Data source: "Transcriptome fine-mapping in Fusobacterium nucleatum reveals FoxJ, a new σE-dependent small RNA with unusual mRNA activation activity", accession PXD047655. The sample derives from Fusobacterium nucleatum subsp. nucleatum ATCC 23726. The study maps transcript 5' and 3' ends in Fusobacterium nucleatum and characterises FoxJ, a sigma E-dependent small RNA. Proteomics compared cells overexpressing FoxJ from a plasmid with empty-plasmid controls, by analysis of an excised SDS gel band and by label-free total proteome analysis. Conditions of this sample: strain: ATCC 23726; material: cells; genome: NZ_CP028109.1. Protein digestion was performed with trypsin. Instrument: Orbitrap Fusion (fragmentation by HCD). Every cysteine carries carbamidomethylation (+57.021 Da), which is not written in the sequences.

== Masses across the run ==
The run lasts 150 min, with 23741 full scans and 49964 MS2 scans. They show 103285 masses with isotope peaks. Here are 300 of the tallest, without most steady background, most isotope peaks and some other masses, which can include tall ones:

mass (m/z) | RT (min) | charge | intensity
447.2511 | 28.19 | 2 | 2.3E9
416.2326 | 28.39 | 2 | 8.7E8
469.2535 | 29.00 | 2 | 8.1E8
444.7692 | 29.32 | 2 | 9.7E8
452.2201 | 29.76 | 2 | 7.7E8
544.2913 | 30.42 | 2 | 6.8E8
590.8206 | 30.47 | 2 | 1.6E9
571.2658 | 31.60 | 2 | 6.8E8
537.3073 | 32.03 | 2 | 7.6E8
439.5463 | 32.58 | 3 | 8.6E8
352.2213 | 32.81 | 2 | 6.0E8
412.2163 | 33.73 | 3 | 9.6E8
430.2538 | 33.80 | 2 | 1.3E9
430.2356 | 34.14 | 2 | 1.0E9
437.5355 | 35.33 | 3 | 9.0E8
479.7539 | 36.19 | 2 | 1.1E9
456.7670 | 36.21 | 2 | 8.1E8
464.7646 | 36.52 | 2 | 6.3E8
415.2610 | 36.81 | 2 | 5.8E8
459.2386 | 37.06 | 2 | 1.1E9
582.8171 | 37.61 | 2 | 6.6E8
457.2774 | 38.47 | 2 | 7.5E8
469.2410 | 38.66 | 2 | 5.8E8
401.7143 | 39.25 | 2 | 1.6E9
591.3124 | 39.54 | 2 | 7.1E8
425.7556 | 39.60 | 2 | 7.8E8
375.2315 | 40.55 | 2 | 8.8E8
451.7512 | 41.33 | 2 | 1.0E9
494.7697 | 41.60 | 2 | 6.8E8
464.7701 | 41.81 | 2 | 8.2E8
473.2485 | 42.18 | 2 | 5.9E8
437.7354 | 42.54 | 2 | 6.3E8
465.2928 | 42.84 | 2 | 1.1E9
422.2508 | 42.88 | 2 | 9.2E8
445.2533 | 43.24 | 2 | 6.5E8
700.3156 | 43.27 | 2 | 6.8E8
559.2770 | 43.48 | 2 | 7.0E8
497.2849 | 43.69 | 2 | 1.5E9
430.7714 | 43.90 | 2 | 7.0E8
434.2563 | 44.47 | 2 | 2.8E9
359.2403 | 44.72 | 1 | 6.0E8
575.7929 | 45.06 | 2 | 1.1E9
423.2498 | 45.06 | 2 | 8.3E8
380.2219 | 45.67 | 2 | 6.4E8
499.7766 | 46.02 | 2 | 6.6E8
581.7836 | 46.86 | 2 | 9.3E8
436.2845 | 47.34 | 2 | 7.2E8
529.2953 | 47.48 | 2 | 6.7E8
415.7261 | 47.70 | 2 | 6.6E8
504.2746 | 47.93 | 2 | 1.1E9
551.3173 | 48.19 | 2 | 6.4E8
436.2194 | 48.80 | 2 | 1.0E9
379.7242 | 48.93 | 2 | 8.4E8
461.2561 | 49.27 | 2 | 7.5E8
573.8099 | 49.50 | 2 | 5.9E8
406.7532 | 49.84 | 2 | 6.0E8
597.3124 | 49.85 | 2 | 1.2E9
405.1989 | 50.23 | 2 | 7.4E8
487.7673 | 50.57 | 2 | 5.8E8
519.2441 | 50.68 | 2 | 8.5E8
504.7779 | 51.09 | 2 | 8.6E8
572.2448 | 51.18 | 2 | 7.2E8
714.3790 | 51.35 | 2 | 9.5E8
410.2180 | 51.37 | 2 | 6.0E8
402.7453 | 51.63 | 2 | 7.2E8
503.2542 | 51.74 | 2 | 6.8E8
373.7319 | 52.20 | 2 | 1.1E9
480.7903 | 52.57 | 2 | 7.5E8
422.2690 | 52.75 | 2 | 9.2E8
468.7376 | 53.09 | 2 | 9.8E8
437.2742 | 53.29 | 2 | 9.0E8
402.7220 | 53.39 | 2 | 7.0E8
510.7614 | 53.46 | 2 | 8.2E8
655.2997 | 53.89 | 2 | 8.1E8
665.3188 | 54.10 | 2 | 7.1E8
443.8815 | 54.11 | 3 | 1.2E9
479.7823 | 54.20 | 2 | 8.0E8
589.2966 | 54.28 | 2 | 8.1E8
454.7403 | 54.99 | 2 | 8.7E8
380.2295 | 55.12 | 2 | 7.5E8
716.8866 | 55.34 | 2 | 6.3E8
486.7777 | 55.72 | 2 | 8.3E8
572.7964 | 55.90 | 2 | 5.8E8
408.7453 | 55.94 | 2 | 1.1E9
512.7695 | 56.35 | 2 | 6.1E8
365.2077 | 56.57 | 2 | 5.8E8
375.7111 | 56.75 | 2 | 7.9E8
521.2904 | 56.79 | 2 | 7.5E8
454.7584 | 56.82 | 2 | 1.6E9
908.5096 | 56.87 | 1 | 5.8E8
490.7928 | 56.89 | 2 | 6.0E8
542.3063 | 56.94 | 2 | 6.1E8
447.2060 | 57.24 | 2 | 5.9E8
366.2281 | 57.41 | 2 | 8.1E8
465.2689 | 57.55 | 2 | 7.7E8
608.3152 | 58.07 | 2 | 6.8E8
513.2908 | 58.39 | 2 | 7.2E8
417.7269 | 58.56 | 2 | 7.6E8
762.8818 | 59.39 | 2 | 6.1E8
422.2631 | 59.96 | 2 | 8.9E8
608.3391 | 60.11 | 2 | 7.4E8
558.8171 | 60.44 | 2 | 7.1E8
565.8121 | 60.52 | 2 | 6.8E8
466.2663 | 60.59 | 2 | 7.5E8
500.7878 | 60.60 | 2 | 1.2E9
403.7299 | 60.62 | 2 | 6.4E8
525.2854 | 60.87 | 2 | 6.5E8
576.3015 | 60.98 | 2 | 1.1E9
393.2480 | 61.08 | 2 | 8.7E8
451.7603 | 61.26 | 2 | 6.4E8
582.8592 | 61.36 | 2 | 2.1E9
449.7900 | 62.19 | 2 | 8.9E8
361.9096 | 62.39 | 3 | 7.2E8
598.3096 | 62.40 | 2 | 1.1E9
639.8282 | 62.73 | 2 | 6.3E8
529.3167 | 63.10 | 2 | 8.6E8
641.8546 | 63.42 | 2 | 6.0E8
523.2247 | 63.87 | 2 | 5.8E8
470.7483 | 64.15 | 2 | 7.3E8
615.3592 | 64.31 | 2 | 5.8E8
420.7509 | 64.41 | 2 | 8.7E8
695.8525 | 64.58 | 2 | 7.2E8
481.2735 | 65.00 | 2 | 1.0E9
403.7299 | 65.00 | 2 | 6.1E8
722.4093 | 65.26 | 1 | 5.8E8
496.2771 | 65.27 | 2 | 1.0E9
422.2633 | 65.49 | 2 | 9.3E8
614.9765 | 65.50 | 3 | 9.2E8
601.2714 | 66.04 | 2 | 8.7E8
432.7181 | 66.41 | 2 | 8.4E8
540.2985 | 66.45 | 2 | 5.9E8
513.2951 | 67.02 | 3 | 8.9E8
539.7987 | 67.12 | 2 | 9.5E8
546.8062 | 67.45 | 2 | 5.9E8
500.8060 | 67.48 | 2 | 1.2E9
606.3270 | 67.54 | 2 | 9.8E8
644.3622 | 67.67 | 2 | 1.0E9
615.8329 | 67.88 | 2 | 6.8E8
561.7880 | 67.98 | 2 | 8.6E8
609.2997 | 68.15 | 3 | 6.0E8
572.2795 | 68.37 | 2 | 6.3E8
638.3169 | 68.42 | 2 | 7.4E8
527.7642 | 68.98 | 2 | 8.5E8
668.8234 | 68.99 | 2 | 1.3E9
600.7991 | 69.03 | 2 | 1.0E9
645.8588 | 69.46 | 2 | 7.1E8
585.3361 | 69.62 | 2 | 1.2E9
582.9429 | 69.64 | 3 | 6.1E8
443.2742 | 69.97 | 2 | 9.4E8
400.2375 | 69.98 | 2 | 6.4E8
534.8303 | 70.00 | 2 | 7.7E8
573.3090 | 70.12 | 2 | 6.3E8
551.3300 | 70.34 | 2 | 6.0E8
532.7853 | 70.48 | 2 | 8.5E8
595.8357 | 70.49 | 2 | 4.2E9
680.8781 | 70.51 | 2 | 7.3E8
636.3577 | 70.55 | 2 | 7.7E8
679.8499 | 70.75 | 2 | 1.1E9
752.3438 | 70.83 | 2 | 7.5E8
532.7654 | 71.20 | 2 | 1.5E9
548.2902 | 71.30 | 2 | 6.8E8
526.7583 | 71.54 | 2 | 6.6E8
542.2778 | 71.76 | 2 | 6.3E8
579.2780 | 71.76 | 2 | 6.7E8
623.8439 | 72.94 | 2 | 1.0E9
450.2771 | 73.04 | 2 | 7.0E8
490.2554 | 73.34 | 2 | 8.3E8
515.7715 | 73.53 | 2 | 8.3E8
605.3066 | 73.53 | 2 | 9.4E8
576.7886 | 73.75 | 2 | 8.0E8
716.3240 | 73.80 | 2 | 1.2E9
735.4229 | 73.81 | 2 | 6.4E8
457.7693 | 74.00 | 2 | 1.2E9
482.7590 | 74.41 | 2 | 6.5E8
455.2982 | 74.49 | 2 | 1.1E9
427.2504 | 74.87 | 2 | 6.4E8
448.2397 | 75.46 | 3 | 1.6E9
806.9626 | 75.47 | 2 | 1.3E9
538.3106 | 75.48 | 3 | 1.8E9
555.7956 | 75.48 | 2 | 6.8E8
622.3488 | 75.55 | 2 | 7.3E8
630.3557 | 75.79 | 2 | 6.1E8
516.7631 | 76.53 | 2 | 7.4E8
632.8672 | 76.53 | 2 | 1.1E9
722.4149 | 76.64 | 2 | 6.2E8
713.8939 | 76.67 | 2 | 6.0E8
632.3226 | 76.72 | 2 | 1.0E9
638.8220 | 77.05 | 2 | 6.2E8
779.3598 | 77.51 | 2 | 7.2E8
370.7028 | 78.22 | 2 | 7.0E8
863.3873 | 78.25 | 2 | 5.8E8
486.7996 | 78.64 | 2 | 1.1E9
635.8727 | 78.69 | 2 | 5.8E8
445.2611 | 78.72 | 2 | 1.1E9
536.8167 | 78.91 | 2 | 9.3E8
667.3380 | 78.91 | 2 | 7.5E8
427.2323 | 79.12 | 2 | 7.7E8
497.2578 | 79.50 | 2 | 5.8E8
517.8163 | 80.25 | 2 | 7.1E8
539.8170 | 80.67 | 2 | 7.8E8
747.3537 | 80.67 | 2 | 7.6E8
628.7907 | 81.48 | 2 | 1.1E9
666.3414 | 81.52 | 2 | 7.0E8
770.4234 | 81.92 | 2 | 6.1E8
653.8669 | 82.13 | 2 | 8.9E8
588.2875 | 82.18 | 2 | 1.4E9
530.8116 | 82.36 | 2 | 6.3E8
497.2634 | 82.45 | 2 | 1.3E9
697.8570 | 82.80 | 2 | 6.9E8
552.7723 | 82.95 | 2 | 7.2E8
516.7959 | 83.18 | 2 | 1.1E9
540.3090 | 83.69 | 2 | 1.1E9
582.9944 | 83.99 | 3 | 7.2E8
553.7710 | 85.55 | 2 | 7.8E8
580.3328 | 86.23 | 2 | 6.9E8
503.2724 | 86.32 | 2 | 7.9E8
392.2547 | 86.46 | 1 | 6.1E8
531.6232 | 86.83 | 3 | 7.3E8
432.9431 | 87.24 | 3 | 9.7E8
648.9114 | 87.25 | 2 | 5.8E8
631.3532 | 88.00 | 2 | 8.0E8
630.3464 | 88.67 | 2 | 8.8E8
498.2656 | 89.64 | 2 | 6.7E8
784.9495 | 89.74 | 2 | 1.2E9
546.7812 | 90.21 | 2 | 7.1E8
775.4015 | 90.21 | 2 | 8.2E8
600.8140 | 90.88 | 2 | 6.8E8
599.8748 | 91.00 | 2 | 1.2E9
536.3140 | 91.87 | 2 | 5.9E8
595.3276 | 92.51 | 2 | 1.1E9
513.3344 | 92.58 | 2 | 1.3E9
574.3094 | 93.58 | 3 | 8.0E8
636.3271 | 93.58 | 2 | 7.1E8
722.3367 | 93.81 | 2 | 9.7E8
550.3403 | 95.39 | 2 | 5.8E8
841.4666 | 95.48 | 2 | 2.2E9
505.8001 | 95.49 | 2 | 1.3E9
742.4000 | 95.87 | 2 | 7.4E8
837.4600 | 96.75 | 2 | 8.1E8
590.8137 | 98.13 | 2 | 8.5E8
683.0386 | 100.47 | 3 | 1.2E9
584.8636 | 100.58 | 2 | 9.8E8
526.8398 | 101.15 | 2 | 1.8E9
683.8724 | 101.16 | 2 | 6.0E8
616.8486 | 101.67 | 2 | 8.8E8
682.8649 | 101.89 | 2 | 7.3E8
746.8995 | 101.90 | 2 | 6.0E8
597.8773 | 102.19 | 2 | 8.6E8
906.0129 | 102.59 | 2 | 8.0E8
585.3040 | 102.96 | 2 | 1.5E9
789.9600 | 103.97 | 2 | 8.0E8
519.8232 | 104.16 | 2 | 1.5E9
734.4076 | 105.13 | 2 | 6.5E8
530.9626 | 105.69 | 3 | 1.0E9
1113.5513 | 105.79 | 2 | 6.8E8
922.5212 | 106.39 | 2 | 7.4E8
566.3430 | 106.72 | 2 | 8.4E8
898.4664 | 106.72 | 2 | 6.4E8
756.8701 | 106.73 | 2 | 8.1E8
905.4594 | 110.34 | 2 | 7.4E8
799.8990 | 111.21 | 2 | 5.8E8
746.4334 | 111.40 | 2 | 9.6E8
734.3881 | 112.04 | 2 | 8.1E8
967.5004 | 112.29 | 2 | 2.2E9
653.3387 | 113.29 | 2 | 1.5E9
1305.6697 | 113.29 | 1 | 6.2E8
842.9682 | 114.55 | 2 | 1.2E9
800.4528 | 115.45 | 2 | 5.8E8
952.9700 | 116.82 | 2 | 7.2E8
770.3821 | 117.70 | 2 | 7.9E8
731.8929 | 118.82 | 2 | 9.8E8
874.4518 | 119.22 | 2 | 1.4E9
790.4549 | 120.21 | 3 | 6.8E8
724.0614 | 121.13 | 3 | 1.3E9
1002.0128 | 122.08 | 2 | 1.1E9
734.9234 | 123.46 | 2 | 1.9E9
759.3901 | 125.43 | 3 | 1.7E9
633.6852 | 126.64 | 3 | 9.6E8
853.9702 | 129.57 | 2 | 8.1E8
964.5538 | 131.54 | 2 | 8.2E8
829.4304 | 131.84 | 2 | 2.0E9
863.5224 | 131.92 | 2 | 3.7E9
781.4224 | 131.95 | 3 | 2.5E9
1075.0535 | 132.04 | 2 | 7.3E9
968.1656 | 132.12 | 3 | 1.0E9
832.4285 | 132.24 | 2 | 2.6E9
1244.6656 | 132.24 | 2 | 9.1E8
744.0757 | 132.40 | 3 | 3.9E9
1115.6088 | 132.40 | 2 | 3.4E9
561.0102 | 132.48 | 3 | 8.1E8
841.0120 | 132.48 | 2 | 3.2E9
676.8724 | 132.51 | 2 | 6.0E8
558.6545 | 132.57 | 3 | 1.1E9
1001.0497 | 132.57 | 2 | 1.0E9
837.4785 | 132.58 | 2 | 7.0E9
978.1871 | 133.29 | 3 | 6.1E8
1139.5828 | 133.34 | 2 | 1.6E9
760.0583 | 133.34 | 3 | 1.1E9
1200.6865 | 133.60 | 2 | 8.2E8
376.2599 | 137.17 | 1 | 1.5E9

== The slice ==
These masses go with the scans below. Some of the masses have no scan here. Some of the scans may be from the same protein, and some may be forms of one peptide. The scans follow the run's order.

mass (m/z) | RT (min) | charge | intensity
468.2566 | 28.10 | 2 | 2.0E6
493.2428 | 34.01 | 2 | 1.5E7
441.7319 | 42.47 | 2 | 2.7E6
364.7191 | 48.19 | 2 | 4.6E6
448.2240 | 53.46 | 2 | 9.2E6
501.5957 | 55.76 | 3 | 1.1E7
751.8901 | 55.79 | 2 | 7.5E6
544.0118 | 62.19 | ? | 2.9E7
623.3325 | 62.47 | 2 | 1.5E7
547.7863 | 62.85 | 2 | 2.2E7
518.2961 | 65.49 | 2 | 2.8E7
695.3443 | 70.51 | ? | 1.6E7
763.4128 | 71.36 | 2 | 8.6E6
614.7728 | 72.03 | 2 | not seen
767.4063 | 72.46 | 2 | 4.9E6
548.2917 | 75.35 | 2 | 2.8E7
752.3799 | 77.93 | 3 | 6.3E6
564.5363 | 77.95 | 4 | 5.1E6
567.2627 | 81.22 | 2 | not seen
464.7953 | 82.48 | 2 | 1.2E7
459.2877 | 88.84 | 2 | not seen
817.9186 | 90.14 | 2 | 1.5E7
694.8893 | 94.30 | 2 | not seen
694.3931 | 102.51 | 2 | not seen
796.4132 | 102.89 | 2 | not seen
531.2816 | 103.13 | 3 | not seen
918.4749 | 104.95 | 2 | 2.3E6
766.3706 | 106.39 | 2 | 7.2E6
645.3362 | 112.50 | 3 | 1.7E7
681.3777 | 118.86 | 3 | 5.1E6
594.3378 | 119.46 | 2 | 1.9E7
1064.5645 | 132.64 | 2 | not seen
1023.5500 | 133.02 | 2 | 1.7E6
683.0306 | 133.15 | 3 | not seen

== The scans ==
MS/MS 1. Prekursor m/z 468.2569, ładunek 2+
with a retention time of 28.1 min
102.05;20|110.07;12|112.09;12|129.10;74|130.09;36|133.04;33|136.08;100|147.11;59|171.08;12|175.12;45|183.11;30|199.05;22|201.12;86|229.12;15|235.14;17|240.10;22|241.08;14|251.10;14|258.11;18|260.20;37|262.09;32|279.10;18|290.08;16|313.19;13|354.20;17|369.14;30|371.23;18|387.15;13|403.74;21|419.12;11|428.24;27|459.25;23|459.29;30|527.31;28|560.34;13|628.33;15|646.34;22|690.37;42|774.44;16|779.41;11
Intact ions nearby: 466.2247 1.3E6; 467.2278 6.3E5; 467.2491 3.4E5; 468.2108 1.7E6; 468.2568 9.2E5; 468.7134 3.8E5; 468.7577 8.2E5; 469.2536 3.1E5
Fragment annotation: 102.05 a1; 112.09 immonium R-NH3; 136.08 immonium Y; 175.12 y1; 201.12 a2; 229.12 b2; 354.20 y5++; 403.74 y6++; 428.24 y3-NH3; 459.25 prec-H2O++; 527.31 y4-NH3; 690.37 y5-NH3
Putative IDs:
1. EVYVNRR | 90%
From: Xaa-Pro aminopeptidase (pepP, D5REJ1)

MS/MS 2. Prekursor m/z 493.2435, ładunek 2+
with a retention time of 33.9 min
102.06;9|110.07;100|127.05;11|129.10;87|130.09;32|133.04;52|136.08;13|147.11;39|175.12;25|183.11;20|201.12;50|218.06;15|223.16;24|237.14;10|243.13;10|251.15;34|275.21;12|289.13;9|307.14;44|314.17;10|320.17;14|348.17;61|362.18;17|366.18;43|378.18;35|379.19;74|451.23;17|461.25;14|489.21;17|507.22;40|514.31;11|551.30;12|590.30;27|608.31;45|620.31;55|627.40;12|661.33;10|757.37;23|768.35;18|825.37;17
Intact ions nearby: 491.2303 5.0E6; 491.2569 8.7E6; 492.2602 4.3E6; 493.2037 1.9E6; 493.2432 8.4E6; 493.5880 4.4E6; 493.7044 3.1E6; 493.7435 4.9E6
Fragment annotation: 102.06 a1; 110.07 immonium H; 129.10 y1-H2O; 130.09 y1-NH3; 133.04 immonium C(cam); 147.11 y1; 201.12 a2; 223.16 int. HL-CO; 237.14 int. VH; 243.13 int. LE; 251.15 int. HL; 289.13 y2-H2O; 307.14 y2; 314.17 int. LEA; 348.17 b3-H2O; 366.18 b3; 378.18 y3; 379.19 y6++; 451.23 int. HLEA; 461.25 b4-H2O; 489.21 y4-H2O; 507.22 y4; 590.30 b5-H2O; 620.31 y5; 661.33 b6-H2O; 757.37 y6
Putative IDs:
1. EVHLEACK | 99%
From: Xaa-Pro aminopeptidase (pepP, D5REJ1)
Another precursor seems to contribute: CGCGGTFAR [z=2] - 175.12 y1; 218.06 b2; 551.30 y5; 608.31 y6; 768.35 y7; 825.37 y8

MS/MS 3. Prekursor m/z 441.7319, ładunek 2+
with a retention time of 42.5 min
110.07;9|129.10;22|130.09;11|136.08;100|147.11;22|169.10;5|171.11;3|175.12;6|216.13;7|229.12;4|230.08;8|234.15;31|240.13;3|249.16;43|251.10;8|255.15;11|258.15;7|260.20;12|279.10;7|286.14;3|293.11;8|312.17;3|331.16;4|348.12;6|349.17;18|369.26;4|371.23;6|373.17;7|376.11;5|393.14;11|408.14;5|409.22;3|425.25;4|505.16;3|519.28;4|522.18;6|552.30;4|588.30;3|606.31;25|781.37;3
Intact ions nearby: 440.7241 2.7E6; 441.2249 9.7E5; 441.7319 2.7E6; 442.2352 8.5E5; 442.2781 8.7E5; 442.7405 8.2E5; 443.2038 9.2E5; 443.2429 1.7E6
Fragment annotation: 129.10 y1-H2O; 130.09 y1-NH3; 136.08 immonium Y; 147.11 y1; 171.11 int. GI; 216.13 y2-H2O; 229.12 int. ID; 234.15 y2; 240.13 int. ISG-H2O; 249.16 a2; 258.15 int. ISG; 286.14 int. GID; 331.16 y3-H2O; 349.17 y3; 371.23 int. ISGI; 373.17 int. SGID; 519.28 y5; 588.30 y6-H2O; 606.31 y6
Putative IDs:
1. YISGIDSK | 99%
From: DNA polymerase I (polA, D5RBN6)

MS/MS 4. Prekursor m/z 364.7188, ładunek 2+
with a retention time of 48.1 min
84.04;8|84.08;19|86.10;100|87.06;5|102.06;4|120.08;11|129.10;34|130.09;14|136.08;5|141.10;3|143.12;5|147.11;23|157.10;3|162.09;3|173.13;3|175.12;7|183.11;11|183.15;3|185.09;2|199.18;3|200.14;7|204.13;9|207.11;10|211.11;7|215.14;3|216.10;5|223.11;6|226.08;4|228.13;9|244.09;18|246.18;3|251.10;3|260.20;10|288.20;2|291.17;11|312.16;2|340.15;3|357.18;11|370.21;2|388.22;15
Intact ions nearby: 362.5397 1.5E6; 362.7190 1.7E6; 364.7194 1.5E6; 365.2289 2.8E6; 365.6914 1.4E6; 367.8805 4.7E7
Fragment annotation: 84.08 immonium K-NH3; 86.10 immonium L/I; 87.06 immonium N; 129.10 y1-H2O; 130.09 y1-NH3; 147.11 y1; 157.10 int. PS-CO; 185.09 int. PS; 200.14 a2; 204.13 y2; 211.11 b2-NH3; 228.13 b2; 291.17 y3; 370.21 y4-H2O; 388.22 y4
Putative IDs:
1. LNLPSGK | 85%
From: DNA polymerase I (polA, D5RBN6)

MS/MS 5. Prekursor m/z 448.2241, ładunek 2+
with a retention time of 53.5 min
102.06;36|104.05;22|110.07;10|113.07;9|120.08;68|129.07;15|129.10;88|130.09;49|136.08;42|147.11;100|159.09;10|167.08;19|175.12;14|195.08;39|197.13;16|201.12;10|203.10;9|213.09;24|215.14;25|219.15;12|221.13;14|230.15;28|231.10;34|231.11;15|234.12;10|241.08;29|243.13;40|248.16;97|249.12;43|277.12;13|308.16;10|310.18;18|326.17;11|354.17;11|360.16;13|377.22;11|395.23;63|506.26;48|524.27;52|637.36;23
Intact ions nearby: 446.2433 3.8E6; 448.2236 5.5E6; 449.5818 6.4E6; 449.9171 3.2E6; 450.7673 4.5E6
Fragment annotation: 102.06 a1; 120.08 immonium F; 129.10 y1-H2O; 130.09 y1-NH3; 147.11 y1; 215.14 int. EI-CO; 221.13 int. FT-CO; 230.15 y2-H2O; 231.10 a2; 231.11 int. FT-H2O; 241.08 b2-H2O; 243.13 int. EI; 248.16 y2; 249.12 int. FT; 277.12 int. EF; 310.18 y5-H2O++; 354.17 b3-H2O; 377.22 y3-H2O; 395.23 y3; 506.26 y4-H2O; 524.27 y4; 637.36 y5
Putative IDs:
1. EEIEFTK | 70%
2. EELEFTK | 25%
I/L variants: identical fragment masses.
From: a variant or close relative of DNA polymerase I (polA, D5RBN6)

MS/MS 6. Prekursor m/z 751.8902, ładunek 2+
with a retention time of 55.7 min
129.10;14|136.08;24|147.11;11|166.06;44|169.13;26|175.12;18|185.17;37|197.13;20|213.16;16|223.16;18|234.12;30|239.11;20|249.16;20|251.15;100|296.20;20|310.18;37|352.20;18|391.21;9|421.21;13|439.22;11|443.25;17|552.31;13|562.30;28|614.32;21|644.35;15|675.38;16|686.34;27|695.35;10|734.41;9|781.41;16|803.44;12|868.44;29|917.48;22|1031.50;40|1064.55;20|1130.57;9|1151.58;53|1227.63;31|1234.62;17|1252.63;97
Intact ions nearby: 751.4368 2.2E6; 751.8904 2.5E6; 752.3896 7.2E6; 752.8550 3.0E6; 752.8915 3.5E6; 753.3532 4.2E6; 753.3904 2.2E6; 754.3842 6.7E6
Fragment annotation: 175.12 y1; 223.16 a2; 239.11 int. HT; 251.15 b2; 352.20 b3; 562.30 y6; 675.38 y7; 686.34 y13-H2O++; 695.35 y13++; 803.44 y8; 917.48 y9; 1064.55 y10; 1151.58 y11; 1234.62 y12-H2O; 1252.63 y12
Putative IDs:
1. IHTSFNQIGTATGR | 99%
From: DNA polymerase I (polA, D5RBN6)
Another precursor seems to contribute: YLPVYSHNQNIR [z=2] - 644.35 y5; 781.41 y6; 868.44 y7; 1031.50 y8; 1130.57 y9; 1227.63 y10

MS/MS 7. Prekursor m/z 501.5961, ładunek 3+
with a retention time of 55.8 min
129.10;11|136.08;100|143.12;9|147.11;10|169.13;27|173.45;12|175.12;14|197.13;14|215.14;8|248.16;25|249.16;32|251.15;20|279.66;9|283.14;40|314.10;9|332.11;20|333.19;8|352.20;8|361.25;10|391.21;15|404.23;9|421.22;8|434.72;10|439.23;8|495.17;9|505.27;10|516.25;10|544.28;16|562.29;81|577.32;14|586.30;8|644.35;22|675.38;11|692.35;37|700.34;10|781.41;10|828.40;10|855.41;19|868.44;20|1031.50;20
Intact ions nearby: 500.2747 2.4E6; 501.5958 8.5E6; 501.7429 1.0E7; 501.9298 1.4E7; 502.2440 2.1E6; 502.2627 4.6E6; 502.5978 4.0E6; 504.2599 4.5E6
The same neutral mass as scan 6, in a different charge state and at about the same time. Recurring here: that scan's b2, b3, y1, y6 and y7.
Fragment annotation: 175.12 y1; 251.15 b2; 333.19 y3; 352.20 b3; 404.23 y4; 421.22 b4-H2O; 439.23 b4; 505.27 y5; 544.28 y6-H2O; 562.29 y6; 586.30 b5; 675.38 y7; 700.34 b6; 828.40 b7
Putative IDs:
1. IHTSFNQIGTATGR | 99%
From: DNA polymerase I (polA, D5RBN6)
Another precursor seems to contribute: YLPVYSHNQNIR [z=3] - 644.35 y5; 781.41 y6; 868.44 y7; 1031.50 y8

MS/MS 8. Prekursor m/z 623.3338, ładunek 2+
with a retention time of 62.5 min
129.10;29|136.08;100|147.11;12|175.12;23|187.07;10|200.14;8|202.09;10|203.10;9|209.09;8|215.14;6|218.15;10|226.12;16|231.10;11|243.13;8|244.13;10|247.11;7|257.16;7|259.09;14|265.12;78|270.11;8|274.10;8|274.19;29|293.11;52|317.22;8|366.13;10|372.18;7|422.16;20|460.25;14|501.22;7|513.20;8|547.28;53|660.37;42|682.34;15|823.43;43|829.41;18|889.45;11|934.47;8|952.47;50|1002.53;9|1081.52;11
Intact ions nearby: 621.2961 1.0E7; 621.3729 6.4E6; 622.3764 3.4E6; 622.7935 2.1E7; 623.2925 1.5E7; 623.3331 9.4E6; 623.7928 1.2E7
Fragment annotation: 129.10 y1-H2O; 147.11 y1; 226.12 b2-H2O; 244.13 b2; 889.45 y7; 1002.53 y8
Putative IDs:
1. DKIEIEEIEK | 90%
From: Xaa-Pro aminopeptidase (pepP, D5REJ1)

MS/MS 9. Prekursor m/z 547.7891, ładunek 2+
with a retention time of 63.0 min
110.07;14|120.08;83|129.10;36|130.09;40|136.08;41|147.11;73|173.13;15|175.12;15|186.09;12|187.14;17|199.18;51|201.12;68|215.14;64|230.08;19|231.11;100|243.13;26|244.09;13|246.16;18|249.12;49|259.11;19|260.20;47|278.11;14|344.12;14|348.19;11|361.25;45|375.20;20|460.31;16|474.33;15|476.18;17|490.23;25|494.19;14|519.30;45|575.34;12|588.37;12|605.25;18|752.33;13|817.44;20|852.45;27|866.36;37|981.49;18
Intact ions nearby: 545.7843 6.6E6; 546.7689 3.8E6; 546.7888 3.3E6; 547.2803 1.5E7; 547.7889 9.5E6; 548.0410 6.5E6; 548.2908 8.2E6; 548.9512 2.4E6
Fragment annotation: 129.10 y1-H2O; 130.09 y1-NH3; 136.08 immonium Y; 147.11 y1; 215.14 a2; 243.13 b2; 260.20 y2; 460.31 y4; 494.19 int. NYDT; 575.34 y5; 852.45 y7; 981.49 y8
Putative IDs:
1. IENYDTVLK | 99%
From: Coenzyme A biosynthesis bifunctional protein CoaBC (coaBC, D5RBN0)

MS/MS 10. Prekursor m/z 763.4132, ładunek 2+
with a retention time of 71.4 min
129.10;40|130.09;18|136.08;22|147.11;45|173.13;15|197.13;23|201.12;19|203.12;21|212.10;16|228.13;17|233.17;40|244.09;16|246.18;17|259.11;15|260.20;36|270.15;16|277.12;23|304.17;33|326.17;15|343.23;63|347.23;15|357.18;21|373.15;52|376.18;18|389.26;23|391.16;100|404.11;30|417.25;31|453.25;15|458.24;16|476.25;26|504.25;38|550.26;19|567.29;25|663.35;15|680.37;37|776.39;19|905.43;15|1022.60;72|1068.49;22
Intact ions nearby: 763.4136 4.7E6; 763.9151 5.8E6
Fragment annotation: 129.10 y1-H2O; 130.09 y1-NH3; 147.11 y1; 173.13 a2; 201.12 b2; 246.18 y2; 270.15 b3-H2O; 343.23 y3; 357.18 b4-H2O; 453.25 int. PNLQ; 567.29 int. PNLQN; 680.37 int. PNLQNI; 1022.60 y9
Putative IDs:
1. LSSSEPNLQNIPVK | 90%
From: DNA polymerase I (polA, D5RBN6)

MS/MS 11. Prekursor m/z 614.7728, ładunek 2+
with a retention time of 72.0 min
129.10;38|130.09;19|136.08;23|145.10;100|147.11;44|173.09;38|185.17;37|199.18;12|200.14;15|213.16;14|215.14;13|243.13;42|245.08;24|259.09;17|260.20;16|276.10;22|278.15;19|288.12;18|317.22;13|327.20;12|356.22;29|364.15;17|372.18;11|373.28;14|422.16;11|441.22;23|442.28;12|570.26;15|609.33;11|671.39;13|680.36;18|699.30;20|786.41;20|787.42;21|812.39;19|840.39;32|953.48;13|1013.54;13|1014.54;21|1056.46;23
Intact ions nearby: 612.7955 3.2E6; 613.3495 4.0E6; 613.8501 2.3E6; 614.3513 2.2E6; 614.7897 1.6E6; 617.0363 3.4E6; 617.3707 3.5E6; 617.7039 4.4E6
Fragment annotation: 129.10 y1-H2O; 130.09 y1-NH3; 136.08 immonium Y; 145.10 a2; 147.11 y1; 173.09 b2; 215.14 int. EI-CO; 243.13 int. EI; 245.08 int. DE; 259.09 int. EE; 278.15 y2; 288.12 b3; 372.18 int. EIE; 422.16 int. EEY; 441.22 y3; 570.26 y4; 699.30 y5; 812.39 y6; 1056.46 y8
Putative IDs:
1. TADEIEEYMK | 99%
From: Xaa-Pro aminopeptidase (pepP, D5REJ1)
Another precursor seems to contribute: VINIDQTPIGR [z=2] - 213.16 b2; 327.20 b3; 442.28 y4; 671.39 y6; 786.41 y7; 1013.54 y9

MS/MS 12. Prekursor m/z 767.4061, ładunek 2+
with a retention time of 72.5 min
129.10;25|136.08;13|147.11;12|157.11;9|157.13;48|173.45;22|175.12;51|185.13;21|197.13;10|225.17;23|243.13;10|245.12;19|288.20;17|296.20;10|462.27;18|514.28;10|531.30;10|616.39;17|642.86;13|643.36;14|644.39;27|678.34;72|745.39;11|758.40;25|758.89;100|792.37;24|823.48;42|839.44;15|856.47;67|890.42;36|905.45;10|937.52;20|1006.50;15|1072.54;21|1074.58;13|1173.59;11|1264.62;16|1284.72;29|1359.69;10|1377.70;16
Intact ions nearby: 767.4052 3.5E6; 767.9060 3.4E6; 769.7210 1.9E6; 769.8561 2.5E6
Fragment annotation: 157.11 y1-H2O; 175.12 y1; 245.12 y2-NH3; 462.27 y4; 514.28 b4-NH3; 531.30 b4; 616.39 a5; 644.39 b5; 678.34 y6; 758.40 prec-H2O++; 758.89 prec-NH3++; 839.44 b7-NH3; 856.47 b7; 890.42 y8; 1072.54 b9; 1173.59 b10; 1264.62 y11; 1359.69 b12; 1377.70 y12
Putative IDs:
1. RIFNLPDSETVSR | 99%
From: DNA polymerase I (polA, D5RBN6)

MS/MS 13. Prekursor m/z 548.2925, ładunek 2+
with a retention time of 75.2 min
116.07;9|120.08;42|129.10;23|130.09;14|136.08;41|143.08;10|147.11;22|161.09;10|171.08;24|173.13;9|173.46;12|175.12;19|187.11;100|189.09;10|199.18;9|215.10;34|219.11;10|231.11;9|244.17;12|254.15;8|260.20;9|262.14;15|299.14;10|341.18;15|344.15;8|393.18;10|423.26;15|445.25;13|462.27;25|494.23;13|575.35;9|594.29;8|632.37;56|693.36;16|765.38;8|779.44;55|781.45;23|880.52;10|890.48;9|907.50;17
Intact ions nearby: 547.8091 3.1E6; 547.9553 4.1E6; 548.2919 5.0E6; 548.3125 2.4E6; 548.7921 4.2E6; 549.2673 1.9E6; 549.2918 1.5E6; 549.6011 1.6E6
Fragment annotation: 120.08 immonium F; 161.09 a2; 171.08 b2-H2O; 175.12 y1; 189.09 b2; 299.14 b3-H2O; 462.27 y4; 575.35 y5; 632.37 y6; 779.44 y7; 890.48 y8-NH3; 907.50 y8
Putative IDs:
1. STQFGLSSLR | 99%
From: Xaa-Pro aminopeptidase (pepP, D5REJ1)
Another precursor seems to contribute: KYTGSGVLASAITMDK [z=3] - 147.11 y1; 262.14 y2; 393.18 y3; 494.23 y4; 594.29 b6; 693.36 b7; 765.38 y7

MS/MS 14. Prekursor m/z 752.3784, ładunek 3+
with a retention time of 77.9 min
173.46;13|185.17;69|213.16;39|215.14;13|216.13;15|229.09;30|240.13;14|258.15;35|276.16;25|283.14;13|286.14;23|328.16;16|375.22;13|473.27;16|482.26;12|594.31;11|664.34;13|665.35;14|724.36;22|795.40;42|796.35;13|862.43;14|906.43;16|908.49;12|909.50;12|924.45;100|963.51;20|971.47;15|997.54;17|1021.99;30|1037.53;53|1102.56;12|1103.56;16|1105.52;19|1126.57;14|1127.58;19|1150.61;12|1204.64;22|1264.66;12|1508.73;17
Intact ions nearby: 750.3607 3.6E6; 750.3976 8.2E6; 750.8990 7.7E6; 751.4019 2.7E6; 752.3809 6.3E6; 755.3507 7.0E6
Fragment annotation: 185.17 a2; 213.16 b2; 215.14 int. LT; 216.13 int. SK; 258.15 y2-H2O; 276.16 y2; 724.36 y5; 795.40 y6; 862.43 b8; 906.43 y7-H2O; 924.45 y7; 971.47 y16++; 1021.99 y17++; 1037.53 y8; 1105.52 b10; 1150.61 y9; 1264.66 y10; 1508.73 y12
Putative IDs:
1. VLTSMSKDENLIEAYREEK | 99%
From: DNA polymerase I (polA, D5RBN6)

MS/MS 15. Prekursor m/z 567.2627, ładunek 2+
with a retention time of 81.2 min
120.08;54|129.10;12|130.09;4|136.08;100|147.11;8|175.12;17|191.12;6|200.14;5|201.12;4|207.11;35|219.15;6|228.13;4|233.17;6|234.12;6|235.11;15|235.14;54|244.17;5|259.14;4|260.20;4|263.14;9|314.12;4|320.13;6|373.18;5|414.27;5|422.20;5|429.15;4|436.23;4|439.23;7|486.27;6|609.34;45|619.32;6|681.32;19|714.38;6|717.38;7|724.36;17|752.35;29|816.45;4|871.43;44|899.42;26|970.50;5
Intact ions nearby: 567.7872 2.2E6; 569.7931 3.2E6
Fragment annotation: 120.08 immonium F; 136.08 immonium Y; 175.12 y1; 207.11 a2; 235.11 b2; 436.23 y3; 681.32 y5; 752.35 y6; 899.42 y7
Putative IDs:
1. AYFANMNFR | 99%
From: DNA polymerase I (polA, D5RBN6)

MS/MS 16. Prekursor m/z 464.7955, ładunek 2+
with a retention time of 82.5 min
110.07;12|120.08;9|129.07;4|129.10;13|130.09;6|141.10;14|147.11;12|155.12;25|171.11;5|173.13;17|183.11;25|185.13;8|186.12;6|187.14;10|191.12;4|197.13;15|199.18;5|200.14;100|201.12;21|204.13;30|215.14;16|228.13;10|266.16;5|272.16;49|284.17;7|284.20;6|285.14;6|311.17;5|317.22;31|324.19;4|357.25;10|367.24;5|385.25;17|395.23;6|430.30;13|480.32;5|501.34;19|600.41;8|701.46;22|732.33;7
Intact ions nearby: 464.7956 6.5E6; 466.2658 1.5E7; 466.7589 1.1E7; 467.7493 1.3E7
Fragment annotation: 129.10 y1-H2O; 130.09 y1-NH3; 147.11 y1; 171.11 int. VA; 173.13 int. TV-CO; 183.11 int. TV-H2O; 185.13 int. AL; 186.12 y2-H2O; 187.14 int. IT-CO; 197.13 int. IT-H2O; 200.14 a2; 201.12 int. TV; 204.13 y2; 215.14 int. IT; 228.13 b2; 272.16 int. TVA; 284.20 int. VAL; 311.17 b3-H2O; 317.22 y3; 385.25 int. ITVA; 430.30 y4; 501.34 y5; 600.41 y6; 701.46 y7
Putative IDs:
1. NITVALLGK | 99%
From: DNA polymerase I (polA, D5RBN6)

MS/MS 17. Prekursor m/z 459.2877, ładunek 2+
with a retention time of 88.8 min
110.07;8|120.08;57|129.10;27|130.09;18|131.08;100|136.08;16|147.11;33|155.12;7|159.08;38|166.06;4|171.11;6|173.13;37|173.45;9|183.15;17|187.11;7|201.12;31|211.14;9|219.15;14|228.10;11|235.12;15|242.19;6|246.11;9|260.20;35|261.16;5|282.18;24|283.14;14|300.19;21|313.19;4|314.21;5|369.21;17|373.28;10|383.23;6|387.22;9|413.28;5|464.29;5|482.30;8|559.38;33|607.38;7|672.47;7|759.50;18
Fragment annotation: 129.10 y1-H2O; 130.09 y1-NH3; 131.08 a2; 147.11 y1; 159.08 b2; 173.13 int. SI-CO; 187.11 int. VS; 201.12 int. SI; 228.10 b3-H2O; 242.19 y2-H2O; 246.11 b3; 260.20 y2; 282.18 int. SIV-H2O; 300.19 int. SIV; 314.21 int. SLL; 373.28 y3; 387.22 int. SIVS; 413.28 int. IVSL; 559.38 y5; 672.47 y6; 759.50 y7
Putative IDs:
1. SASIVSLLK | 99%
From: Coenzyme A biosynthesis bifunctional protein CoaBC (coaBC, D5RBN0)

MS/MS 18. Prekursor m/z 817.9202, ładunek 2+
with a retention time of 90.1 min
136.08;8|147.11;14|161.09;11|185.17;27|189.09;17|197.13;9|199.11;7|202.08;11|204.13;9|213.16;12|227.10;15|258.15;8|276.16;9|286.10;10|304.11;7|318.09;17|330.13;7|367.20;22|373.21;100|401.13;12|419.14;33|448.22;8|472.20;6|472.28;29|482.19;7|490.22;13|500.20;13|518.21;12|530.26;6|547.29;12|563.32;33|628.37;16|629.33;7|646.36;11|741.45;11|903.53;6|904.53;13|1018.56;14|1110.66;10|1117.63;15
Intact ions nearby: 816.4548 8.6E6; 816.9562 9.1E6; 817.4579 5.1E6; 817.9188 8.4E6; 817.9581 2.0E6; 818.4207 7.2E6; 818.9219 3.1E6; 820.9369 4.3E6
Fragment annotation: 136.08 immonium Y; 147.11 y1; 161.09 a2; 189.09 b2; 197.13 int. VP; 199.11 int. PE-CO; 227.10 int. PE; 258.15 y2-H2O; 276.16 y2; 286.10 b3-H2O; 304.11 b3; 318.09 int. SDD; 330.13 int. DDV; 373.21 y3; 401.13 b4-H2O; 419.14 b4; 448.22 int. NYLG; 472.28 y4; 490.22 a5; 500.20 b5-H2O; 518.21 b5; 628.37 y6; 741.45 y7; 1018.56 y9; 1117.63 y10
Putative IDs:
1. TSDDVVNYLGVVPEK | 99%
From: DNA polymerase I (polA, D5RBN6)

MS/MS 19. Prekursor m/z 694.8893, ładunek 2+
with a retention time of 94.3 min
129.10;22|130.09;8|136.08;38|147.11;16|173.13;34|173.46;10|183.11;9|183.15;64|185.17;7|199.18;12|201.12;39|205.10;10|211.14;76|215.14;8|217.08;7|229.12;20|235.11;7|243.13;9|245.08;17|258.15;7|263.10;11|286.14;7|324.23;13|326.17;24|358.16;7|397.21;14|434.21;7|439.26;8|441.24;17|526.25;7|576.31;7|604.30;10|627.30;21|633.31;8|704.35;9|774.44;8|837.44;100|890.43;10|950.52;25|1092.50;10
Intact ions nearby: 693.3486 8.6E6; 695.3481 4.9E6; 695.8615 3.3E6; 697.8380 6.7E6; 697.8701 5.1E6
Fragment annotation: 129.10 y1-H2O; 130.09 y1-NH3; 136.08 immonium Y; 147.11 y1; 183.15 int. PI-CO; 201.12 a2; 211.14 int. PI; 215.14 int. IT; 229.12 b2; 324.23 int. PII; 326.17 b3; 397.21 y3; 439.26 b4; 441.24 int. PITE; 526.25 y4; 604.30 int. PITEY; 627.30 y5; 837.44 y7; 950.52 y8
Putative IDs:
1. IDPIIPITEYSK | 99%
From: DNA polymerase I (polA, D5RBN6)

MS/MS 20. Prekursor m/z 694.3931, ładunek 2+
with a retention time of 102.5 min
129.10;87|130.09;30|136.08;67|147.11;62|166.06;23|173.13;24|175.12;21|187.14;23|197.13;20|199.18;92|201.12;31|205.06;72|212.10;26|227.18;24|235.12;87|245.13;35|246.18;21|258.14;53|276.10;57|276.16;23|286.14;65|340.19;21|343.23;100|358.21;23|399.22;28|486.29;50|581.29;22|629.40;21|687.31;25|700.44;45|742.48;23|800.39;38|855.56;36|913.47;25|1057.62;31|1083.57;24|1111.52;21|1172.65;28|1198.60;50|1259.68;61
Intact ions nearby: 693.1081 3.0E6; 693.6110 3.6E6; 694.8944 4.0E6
Fragment annotation: 175.12 y1; 629.40 y5; 742.48 y6; 855.56 y7; 1057.62 y9; 1172.65 y10; 1259.68 y11
Putative IDs:
1. KSDSDLILELVR | 90%
From: Coenzyme A biosynthesis bifunctional protein CoaBC (coaBC, D5RBN0)

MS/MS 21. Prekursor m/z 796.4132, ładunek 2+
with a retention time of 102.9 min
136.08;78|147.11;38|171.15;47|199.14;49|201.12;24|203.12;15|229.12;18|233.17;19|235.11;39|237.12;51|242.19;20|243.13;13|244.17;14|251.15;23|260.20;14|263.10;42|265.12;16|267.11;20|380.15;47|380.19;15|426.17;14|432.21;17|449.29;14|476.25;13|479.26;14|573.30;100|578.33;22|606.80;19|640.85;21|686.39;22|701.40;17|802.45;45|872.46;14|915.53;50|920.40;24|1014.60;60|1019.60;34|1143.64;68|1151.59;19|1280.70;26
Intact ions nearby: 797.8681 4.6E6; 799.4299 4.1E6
Fragment annotation: 136.08 immonium Y; 147.11 y1; 201.12 y2-NH3; 235.11 a2; 263.10 b2; 426.17 b3; 1019.60 y10
Putative IDs:
1. DFYFPLNHGGLLAK | 90%
From: DNA polymerase I (polA, D5RBN6)

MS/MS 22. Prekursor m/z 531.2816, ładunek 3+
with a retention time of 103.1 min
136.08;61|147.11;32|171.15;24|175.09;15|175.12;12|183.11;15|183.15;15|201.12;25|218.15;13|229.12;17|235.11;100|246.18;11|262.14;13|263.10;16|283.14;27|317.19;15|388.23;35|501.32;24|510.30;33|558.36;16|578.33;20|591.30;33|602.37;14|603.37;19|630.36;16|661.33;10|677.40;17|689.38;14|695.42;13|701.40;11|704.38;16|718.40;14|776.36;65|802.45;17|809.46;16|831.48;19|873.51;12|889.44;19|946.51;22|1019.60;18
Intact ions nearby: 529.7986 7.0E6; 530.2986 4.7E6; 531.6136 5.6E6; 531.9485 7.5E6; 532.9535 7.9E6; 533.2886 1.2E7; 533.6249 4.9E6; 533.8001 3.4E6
Same neutral mass as scan 21, in a different charge state and at about the same time. Shared peaks include scan 21's b2, y1 and y10.
Fragment annotation: 136.08 immonium Y; 147.11 y1; 201.12 y2-NH3; 218.15 y2; 235.11 a2; 263.10 b2; 510.30 y10++; 558.36 y6; 695.42 y7; 809.46 y8; 1019.60 y10
Putative IDs:
1. DFYFPLNHGGLLAK | 99%
From: DNA polymerase I (polA, D5RBN6)
Another precursor seems to contribute: VVLHEVLTAELAAAR [z=3] - 175.12 y1; 317.19 y3; 388.23 y4; 501.32 y5; 578.33 b5; 630.36 y6; 677.40 b6; 701.40 y7

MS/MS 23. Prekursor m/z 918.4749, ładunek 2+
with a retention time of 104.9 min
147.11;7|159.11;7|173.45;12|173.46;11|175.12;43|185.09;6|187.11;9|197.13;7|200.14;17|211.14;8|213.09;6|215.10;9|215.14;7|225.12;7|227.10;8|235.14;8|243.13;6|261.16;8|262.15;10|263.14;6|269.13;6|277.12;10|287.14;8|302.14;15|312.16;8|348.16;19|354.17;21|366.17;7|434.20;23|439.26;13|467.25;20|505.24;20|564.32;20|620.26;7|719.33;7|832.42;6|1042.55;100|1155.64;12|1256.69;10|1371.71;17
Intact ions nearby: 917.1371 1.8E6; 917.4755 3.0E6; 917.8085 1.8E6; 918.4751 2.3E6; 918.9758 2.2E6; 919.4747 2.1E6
Fragment annotation: 175.12 y1; 185.09 b2-H2O; 187.11 int. VD-CO; 197.13 int. TL-H2O; 211.14 int. LP; 215.10 int. VD; 215.14 int. TL; 235.14 int. YV-CO; 262.15 y2; 263.14 int. YV; 348.16 b3-H2O; 366.17 b3; 505.24 y4; 620.26 y5; 719.33 y6; 832.42 y7; 1042.55 y9; 1155.64 y10; 1256.69 y11; 1371.71 y12
Putative IDs:
1. TTYVDTLPLLVDENSR | 99%
From: DNA polymerase I (polA, D5RBN6)

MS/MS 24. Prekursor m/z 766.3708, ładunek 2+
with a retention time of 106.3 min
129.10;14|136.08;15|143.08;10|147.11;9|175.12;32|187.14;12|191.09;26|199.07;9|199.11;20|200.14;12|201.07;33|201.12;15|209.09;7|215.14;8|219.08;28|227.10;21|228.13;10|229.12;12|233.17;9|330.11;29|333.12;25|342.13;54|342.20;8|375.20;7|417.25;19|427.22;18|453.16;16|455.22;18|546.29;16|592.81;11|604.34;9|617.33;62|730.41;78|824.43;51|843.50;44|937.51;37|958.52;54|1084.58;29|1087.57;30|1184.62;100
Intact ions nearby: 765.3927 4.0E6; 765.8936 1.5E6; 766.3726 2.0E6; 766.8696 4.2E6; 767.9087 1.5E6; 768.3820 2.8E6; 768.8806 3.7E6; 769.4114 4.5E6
Fragment annotation: 175.12 y1; 191.09 a2; 199.11 int. EP-CO; 201.07 b2-H2O; 201.12 int. DI-CO; 209.09 int. EP-H2O; 219.08 b2; 227.10 int. EP; 229.12 int. DI; 330.11 b3-H2O; 342.13 int. PED; 342.20 int. DII; 417.25 y3; 455.22 int. PEDI; 546.29 y4; 592.81 y10++; 617.33 y5; 730.41 y6; 843.50 y7; 958.52 y8; 1087.57 y9; 1184.62 y10
Putative IDs:
1. MSEPEDIIAEIER | 99%
From: Coenzyme A biosynthesis bifunctional protein CoaBC (coaBC, D5RBN0)
Another precursor seems to contribute: SMNLFLGYTVAASR [z=2] - 333.12 b3; 604.34 y6; 824.43 y8; 937.51 y9; 1084.58 y10

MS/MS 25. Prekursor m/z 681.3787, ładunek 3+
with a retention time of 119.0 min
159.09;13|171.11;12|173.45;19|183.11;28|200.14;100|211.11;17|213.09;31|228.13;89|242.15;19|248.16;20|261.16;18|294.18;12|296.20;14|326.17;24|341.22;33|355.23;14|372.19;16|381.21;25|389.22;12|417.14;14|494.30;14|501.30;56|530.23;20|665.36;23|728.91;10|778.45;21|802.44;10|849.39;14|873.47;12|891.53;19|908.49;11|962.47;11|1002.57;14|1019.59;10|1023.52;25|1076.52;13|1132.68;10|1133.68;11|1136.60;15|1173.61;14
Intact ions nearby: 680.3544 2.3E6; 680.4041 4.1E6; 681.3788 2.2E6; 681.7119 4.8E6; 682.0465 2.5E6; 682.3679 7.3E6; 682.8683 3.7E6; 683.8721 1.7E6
Fragment annotation: 242.15 y5-H2O++; 248.16 y2; 326.17 b3; 501.30 y5; 728.91 y15++; 802.44 y16++; 873.47 y9; 1173.61 y12
Putative IDs:
1. IPDLFGLIGDKSDGIPGVTK | 90%
From: DNA polymerase I (polA, D5RBN6)
Another precursor seems to contribute: NLLQLLYLQNK [z=2] - 228.13 b2; 261.16 y2; 341.22 b3; 389.22 y3; 665.36 y5; 778.45 y6; 891.53 y7; 1019.59 y8; 1132.68 y9

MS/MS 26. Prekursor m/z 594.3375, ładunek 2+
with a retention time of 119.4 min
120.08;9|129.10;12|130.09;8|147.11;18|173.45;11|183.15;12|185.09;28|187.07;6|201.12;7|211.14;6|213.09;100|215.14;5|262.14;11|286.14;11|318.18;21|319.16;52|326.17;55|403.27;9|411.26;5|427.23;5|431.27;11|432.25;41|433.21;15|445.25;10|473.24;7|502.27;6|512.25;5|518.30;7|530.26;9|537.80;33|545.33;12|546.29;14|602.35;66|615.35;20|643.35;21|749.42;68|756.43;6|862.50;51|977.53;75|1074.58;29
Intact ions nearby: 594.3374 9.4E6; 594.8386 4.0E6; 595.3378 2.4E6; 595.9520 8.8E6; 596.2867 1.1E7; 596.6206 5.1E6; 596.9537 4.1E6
Fragment annotation: 120.08 immonium F; 129.10 y1-H2O; 130.09 y1-NH3; 147.11 y1; 183.15 a2; 185.09 int. PD-CO; 211.14 b2; 213.09 int. PD; 262.14 y2; 286.14 int. IGD; 318.18 int. LFG; 319.16 y3; 326.17 b3; 431.27 int. LFGL; 432.25 y4; 433.21 int. DLFG; 473.24 int. PDLF; 530.26 int. PDLFG; 537.80 y10++; 545.33 y5; 602.35 y6; 615.35 a6; 643.35 b6; 749.42 y7; 756.43 b7; 862.50 y8; 977.53 y9; 1074.58 y10
Putative IDs:
1. IPDLFGLIGDK | 99%
From: DNA polymerase I (polA, D5RBN6)

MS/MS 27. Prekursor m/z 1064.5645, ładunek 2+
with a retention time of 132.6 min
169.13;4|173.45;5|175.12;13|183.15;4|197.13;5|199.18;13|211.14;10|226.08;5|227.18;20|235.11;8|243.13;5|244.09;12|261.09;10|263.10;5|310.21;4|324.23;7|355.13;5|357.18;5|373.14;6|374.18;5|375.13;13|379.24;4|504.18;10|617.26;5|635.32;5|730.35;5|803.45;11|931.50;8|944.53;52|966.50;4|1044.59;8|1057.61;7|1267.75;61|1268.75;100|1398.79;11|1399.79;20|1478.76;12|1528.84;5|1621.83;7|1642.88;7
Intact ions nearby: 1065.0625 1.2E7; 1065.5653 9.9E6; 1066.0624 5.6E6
Fragment annotation: 175.12 y1; 199.18 a2; 227.18 b2; 310.21 int. IPV; 324.23 int. PLI; 355.13 int. ENE-H2O; 373.14 int. ENE; 374.18 int. LME; 375.13 int. MEN; 504.18 int. MENE; 635.32 y5; 730.35 b6; 944.53 y8; 1057.61 y9; 1267.75 y11; 1398.79 y12
Putative IDs:
1. ILMENEMPLIPVLSLMER | 90%
From: DNA polymerase I (polA, D5RBN6)

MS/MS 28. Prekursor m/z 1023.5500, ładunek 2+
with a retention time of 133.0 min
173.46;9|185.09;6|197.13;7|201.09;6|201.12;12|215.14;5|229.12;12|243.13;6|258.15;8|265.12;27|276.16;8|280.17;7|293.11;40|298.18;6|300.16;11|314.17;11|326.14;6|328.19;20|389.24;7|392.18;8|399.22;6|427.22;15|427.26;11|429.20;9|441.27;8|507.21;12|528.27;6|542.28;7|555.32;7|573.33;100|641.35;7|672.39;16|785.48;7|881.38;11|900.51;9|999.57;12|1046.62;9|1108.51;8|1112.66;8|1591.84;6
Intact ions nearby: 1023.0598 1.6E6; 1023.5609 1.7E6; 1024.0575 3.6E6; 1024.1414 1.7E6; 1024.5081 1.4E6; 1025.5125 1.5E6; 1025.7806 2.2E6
Fragment annotation: 185.09 int. PS; 197.13 int. VP; 201.09 int. AE; 201.12 int. SI; 215.14 int. EL-CO; 229.12 int. EV; 243.13 int. EL; 258.15 y2-H2O; 265.12 a2; 276.16 y2; 280.17 int. PSI-H2O; 293.11 b2; 298.18 int. PSI; 300.16 int. DLA; 314.17 int. LAE; 328.19 int. VDL; 389.24 y3; 392.18 b3; 399.22 int. VDLA; 427.22 int. PSIE; 427.26 int. LAEL; 429.20 int. DLAE; 441.27 int. LIVD; 507.21 b4; 555.32 y5-H2O; 573.33 y5; 672.39 y6; 785.48 y7; 900.51 y8; 999.57 y9; 1112.66 y10
Putative IDs:
1. YEVDLAELIVDIVPSIEK with an M+1 precursor | 90%
From: Glutamate-1-semialdehyde 2,1-aminomutase (hemL, Q8RFY7)

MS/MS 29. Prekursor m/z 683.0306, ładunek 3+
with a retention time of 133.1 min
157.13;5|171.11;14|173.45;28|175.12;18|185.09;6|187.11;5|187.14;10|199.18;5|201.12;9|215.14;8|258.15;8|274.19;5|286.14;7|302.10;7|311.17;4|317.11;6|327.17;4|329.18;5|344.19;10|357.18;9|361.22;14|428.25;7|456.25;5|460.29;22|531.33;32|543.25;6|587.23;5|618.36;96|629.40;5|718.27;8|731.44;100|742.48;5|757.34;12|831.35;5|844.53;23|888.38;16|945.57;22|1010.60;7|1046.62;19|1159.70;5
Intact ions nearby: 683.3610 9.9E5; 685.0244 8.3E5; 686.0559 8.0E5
Fragment annotation: 171.11 b2; 175.12 y1; 187.11 int. VS; 187.14 int. LT-CO; 201.12 int. IS; 215.14 int. LT; 258.15 a3; 274.19 y2; 286.14 b3; 302.10 int. ADD; 344.19 y3-NH3; 357.18 int. AN(+0.98)GI; 361.22 y3; 428.25 a5; 456.25 b5; 460.29 y4; 531.33 y5; 618.36 y6; 731.44 y7; 757.34 b8; 844.53 y8; 888.38 b9; 945.57 y9; 1046.62 y10; 1159.70 y11
Putative IDs:
1. VAN(+0.98)GIADDMLTTIISAVSVR | 85%
2. VAN(+0.98)GIADDMLTTILSAVSVR | 10%
I/L variants: identical fragment masses.
From: Coenzyme A biosynthesis bifunctional protein CoaBC (coaBC, D5RBN0)

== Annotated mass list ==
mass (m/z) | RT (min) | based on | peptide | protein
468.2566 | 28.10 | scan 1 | EVYVNRR | pepP
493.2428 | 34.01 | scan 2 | EVHLEACK | pepP
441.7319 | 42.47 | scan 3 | YISGIDSK | polA
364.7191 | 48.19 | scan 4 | LNLPSGK | polA
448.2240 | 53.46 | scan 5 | EEIEFTK (I or L uncertain) | a variant or close relative of polA
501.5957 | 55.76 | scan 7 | IHTSFNQIGTATGR | polA
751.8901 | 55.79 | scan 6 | IHTSFNQIGTATGR | polA
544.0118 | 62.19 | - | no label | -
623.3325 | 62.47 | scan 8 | DKIEIEEIEK | pepP
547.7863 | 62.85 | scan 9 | IENYDTVLK | coaBC
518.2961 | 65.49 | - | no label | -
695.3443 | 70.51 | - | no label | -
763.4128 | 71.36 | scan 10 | LSSSEPNLQNIPVK | polA
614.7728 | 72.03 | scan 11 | TADEIEEYMK | pepP
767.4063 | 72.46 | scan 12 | RIFNLPDSETVSR | polA
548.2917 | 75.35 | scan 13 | STQFGLSSLR | pepP
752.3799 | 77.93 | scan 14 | VLTSMSKDENLIEAYREEK | polA
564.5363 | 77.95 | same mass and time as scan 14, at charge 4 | VLTSMSKDENLIEAYREEK | polA
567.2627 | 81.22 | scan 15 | AYFANMNFR | polA
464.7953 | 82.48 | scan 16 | NITVALLGK | polA
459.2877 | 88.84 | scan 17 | SASIVSLLK | coaBC
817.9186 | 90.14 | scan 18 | TSDDVVNYLGVVPEK | polA
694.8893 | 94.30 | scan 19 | IDPIIPITEYSK | polA
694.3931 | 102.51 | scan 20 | KSDSDLILELVR | coaBC
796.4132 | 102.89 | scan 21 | DFYFPLNHGGLLAK | polA
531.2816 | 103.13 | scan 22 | DFYFPLNHGGLLAK | polA
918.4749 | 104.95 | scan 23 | TTYVDTLPLLVDENSR | polA
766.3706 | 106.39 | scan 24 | MSEPEDIIAEIER | coaBC
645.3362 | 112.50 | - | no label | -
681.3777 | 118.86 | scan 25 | IPDLFGLIGDKSDGIPGVTK | polA
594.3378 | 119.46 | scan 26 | IPDLFGLIGDK | polA
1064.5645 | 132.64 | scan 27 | ILMENEMPLIPVLSLMER | polA
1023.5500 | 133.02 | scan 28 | YEVDLAELIVDIVPSIEK with an M+1 precursor | hemL
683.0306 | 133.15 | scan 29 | VAN(+0.98)GIADDMLTTIISAVSVR | coaBC

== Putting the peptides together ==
- Scans 1, 2, 8, 11 and 13: 5 peptides of Xaa-Pro aminopeptidase (pepP, D5REJ1). These scans cover residues 5-11, 164-173, 297-304, 365-374 and 449-458 of its 462 residues.
- Scans 3, 4, 5, 6, 7, 10, 12, 14, 15, 16, 18, 19, 21, 22, 23, 25, 26 and 27: 16 peptides of DNA polymerase I (polA, D5RBN6) or of its close relatives.
- Scans 9, 17, 20, 24 and 29: 5 peptides of Coenzyme A biosynthesis bifunctional protein CoaBC (coaBC, D5RBN0). These scans cover residues 17-25, 94-113, 164-176, 183-191 and 297-308 of its 404 residues.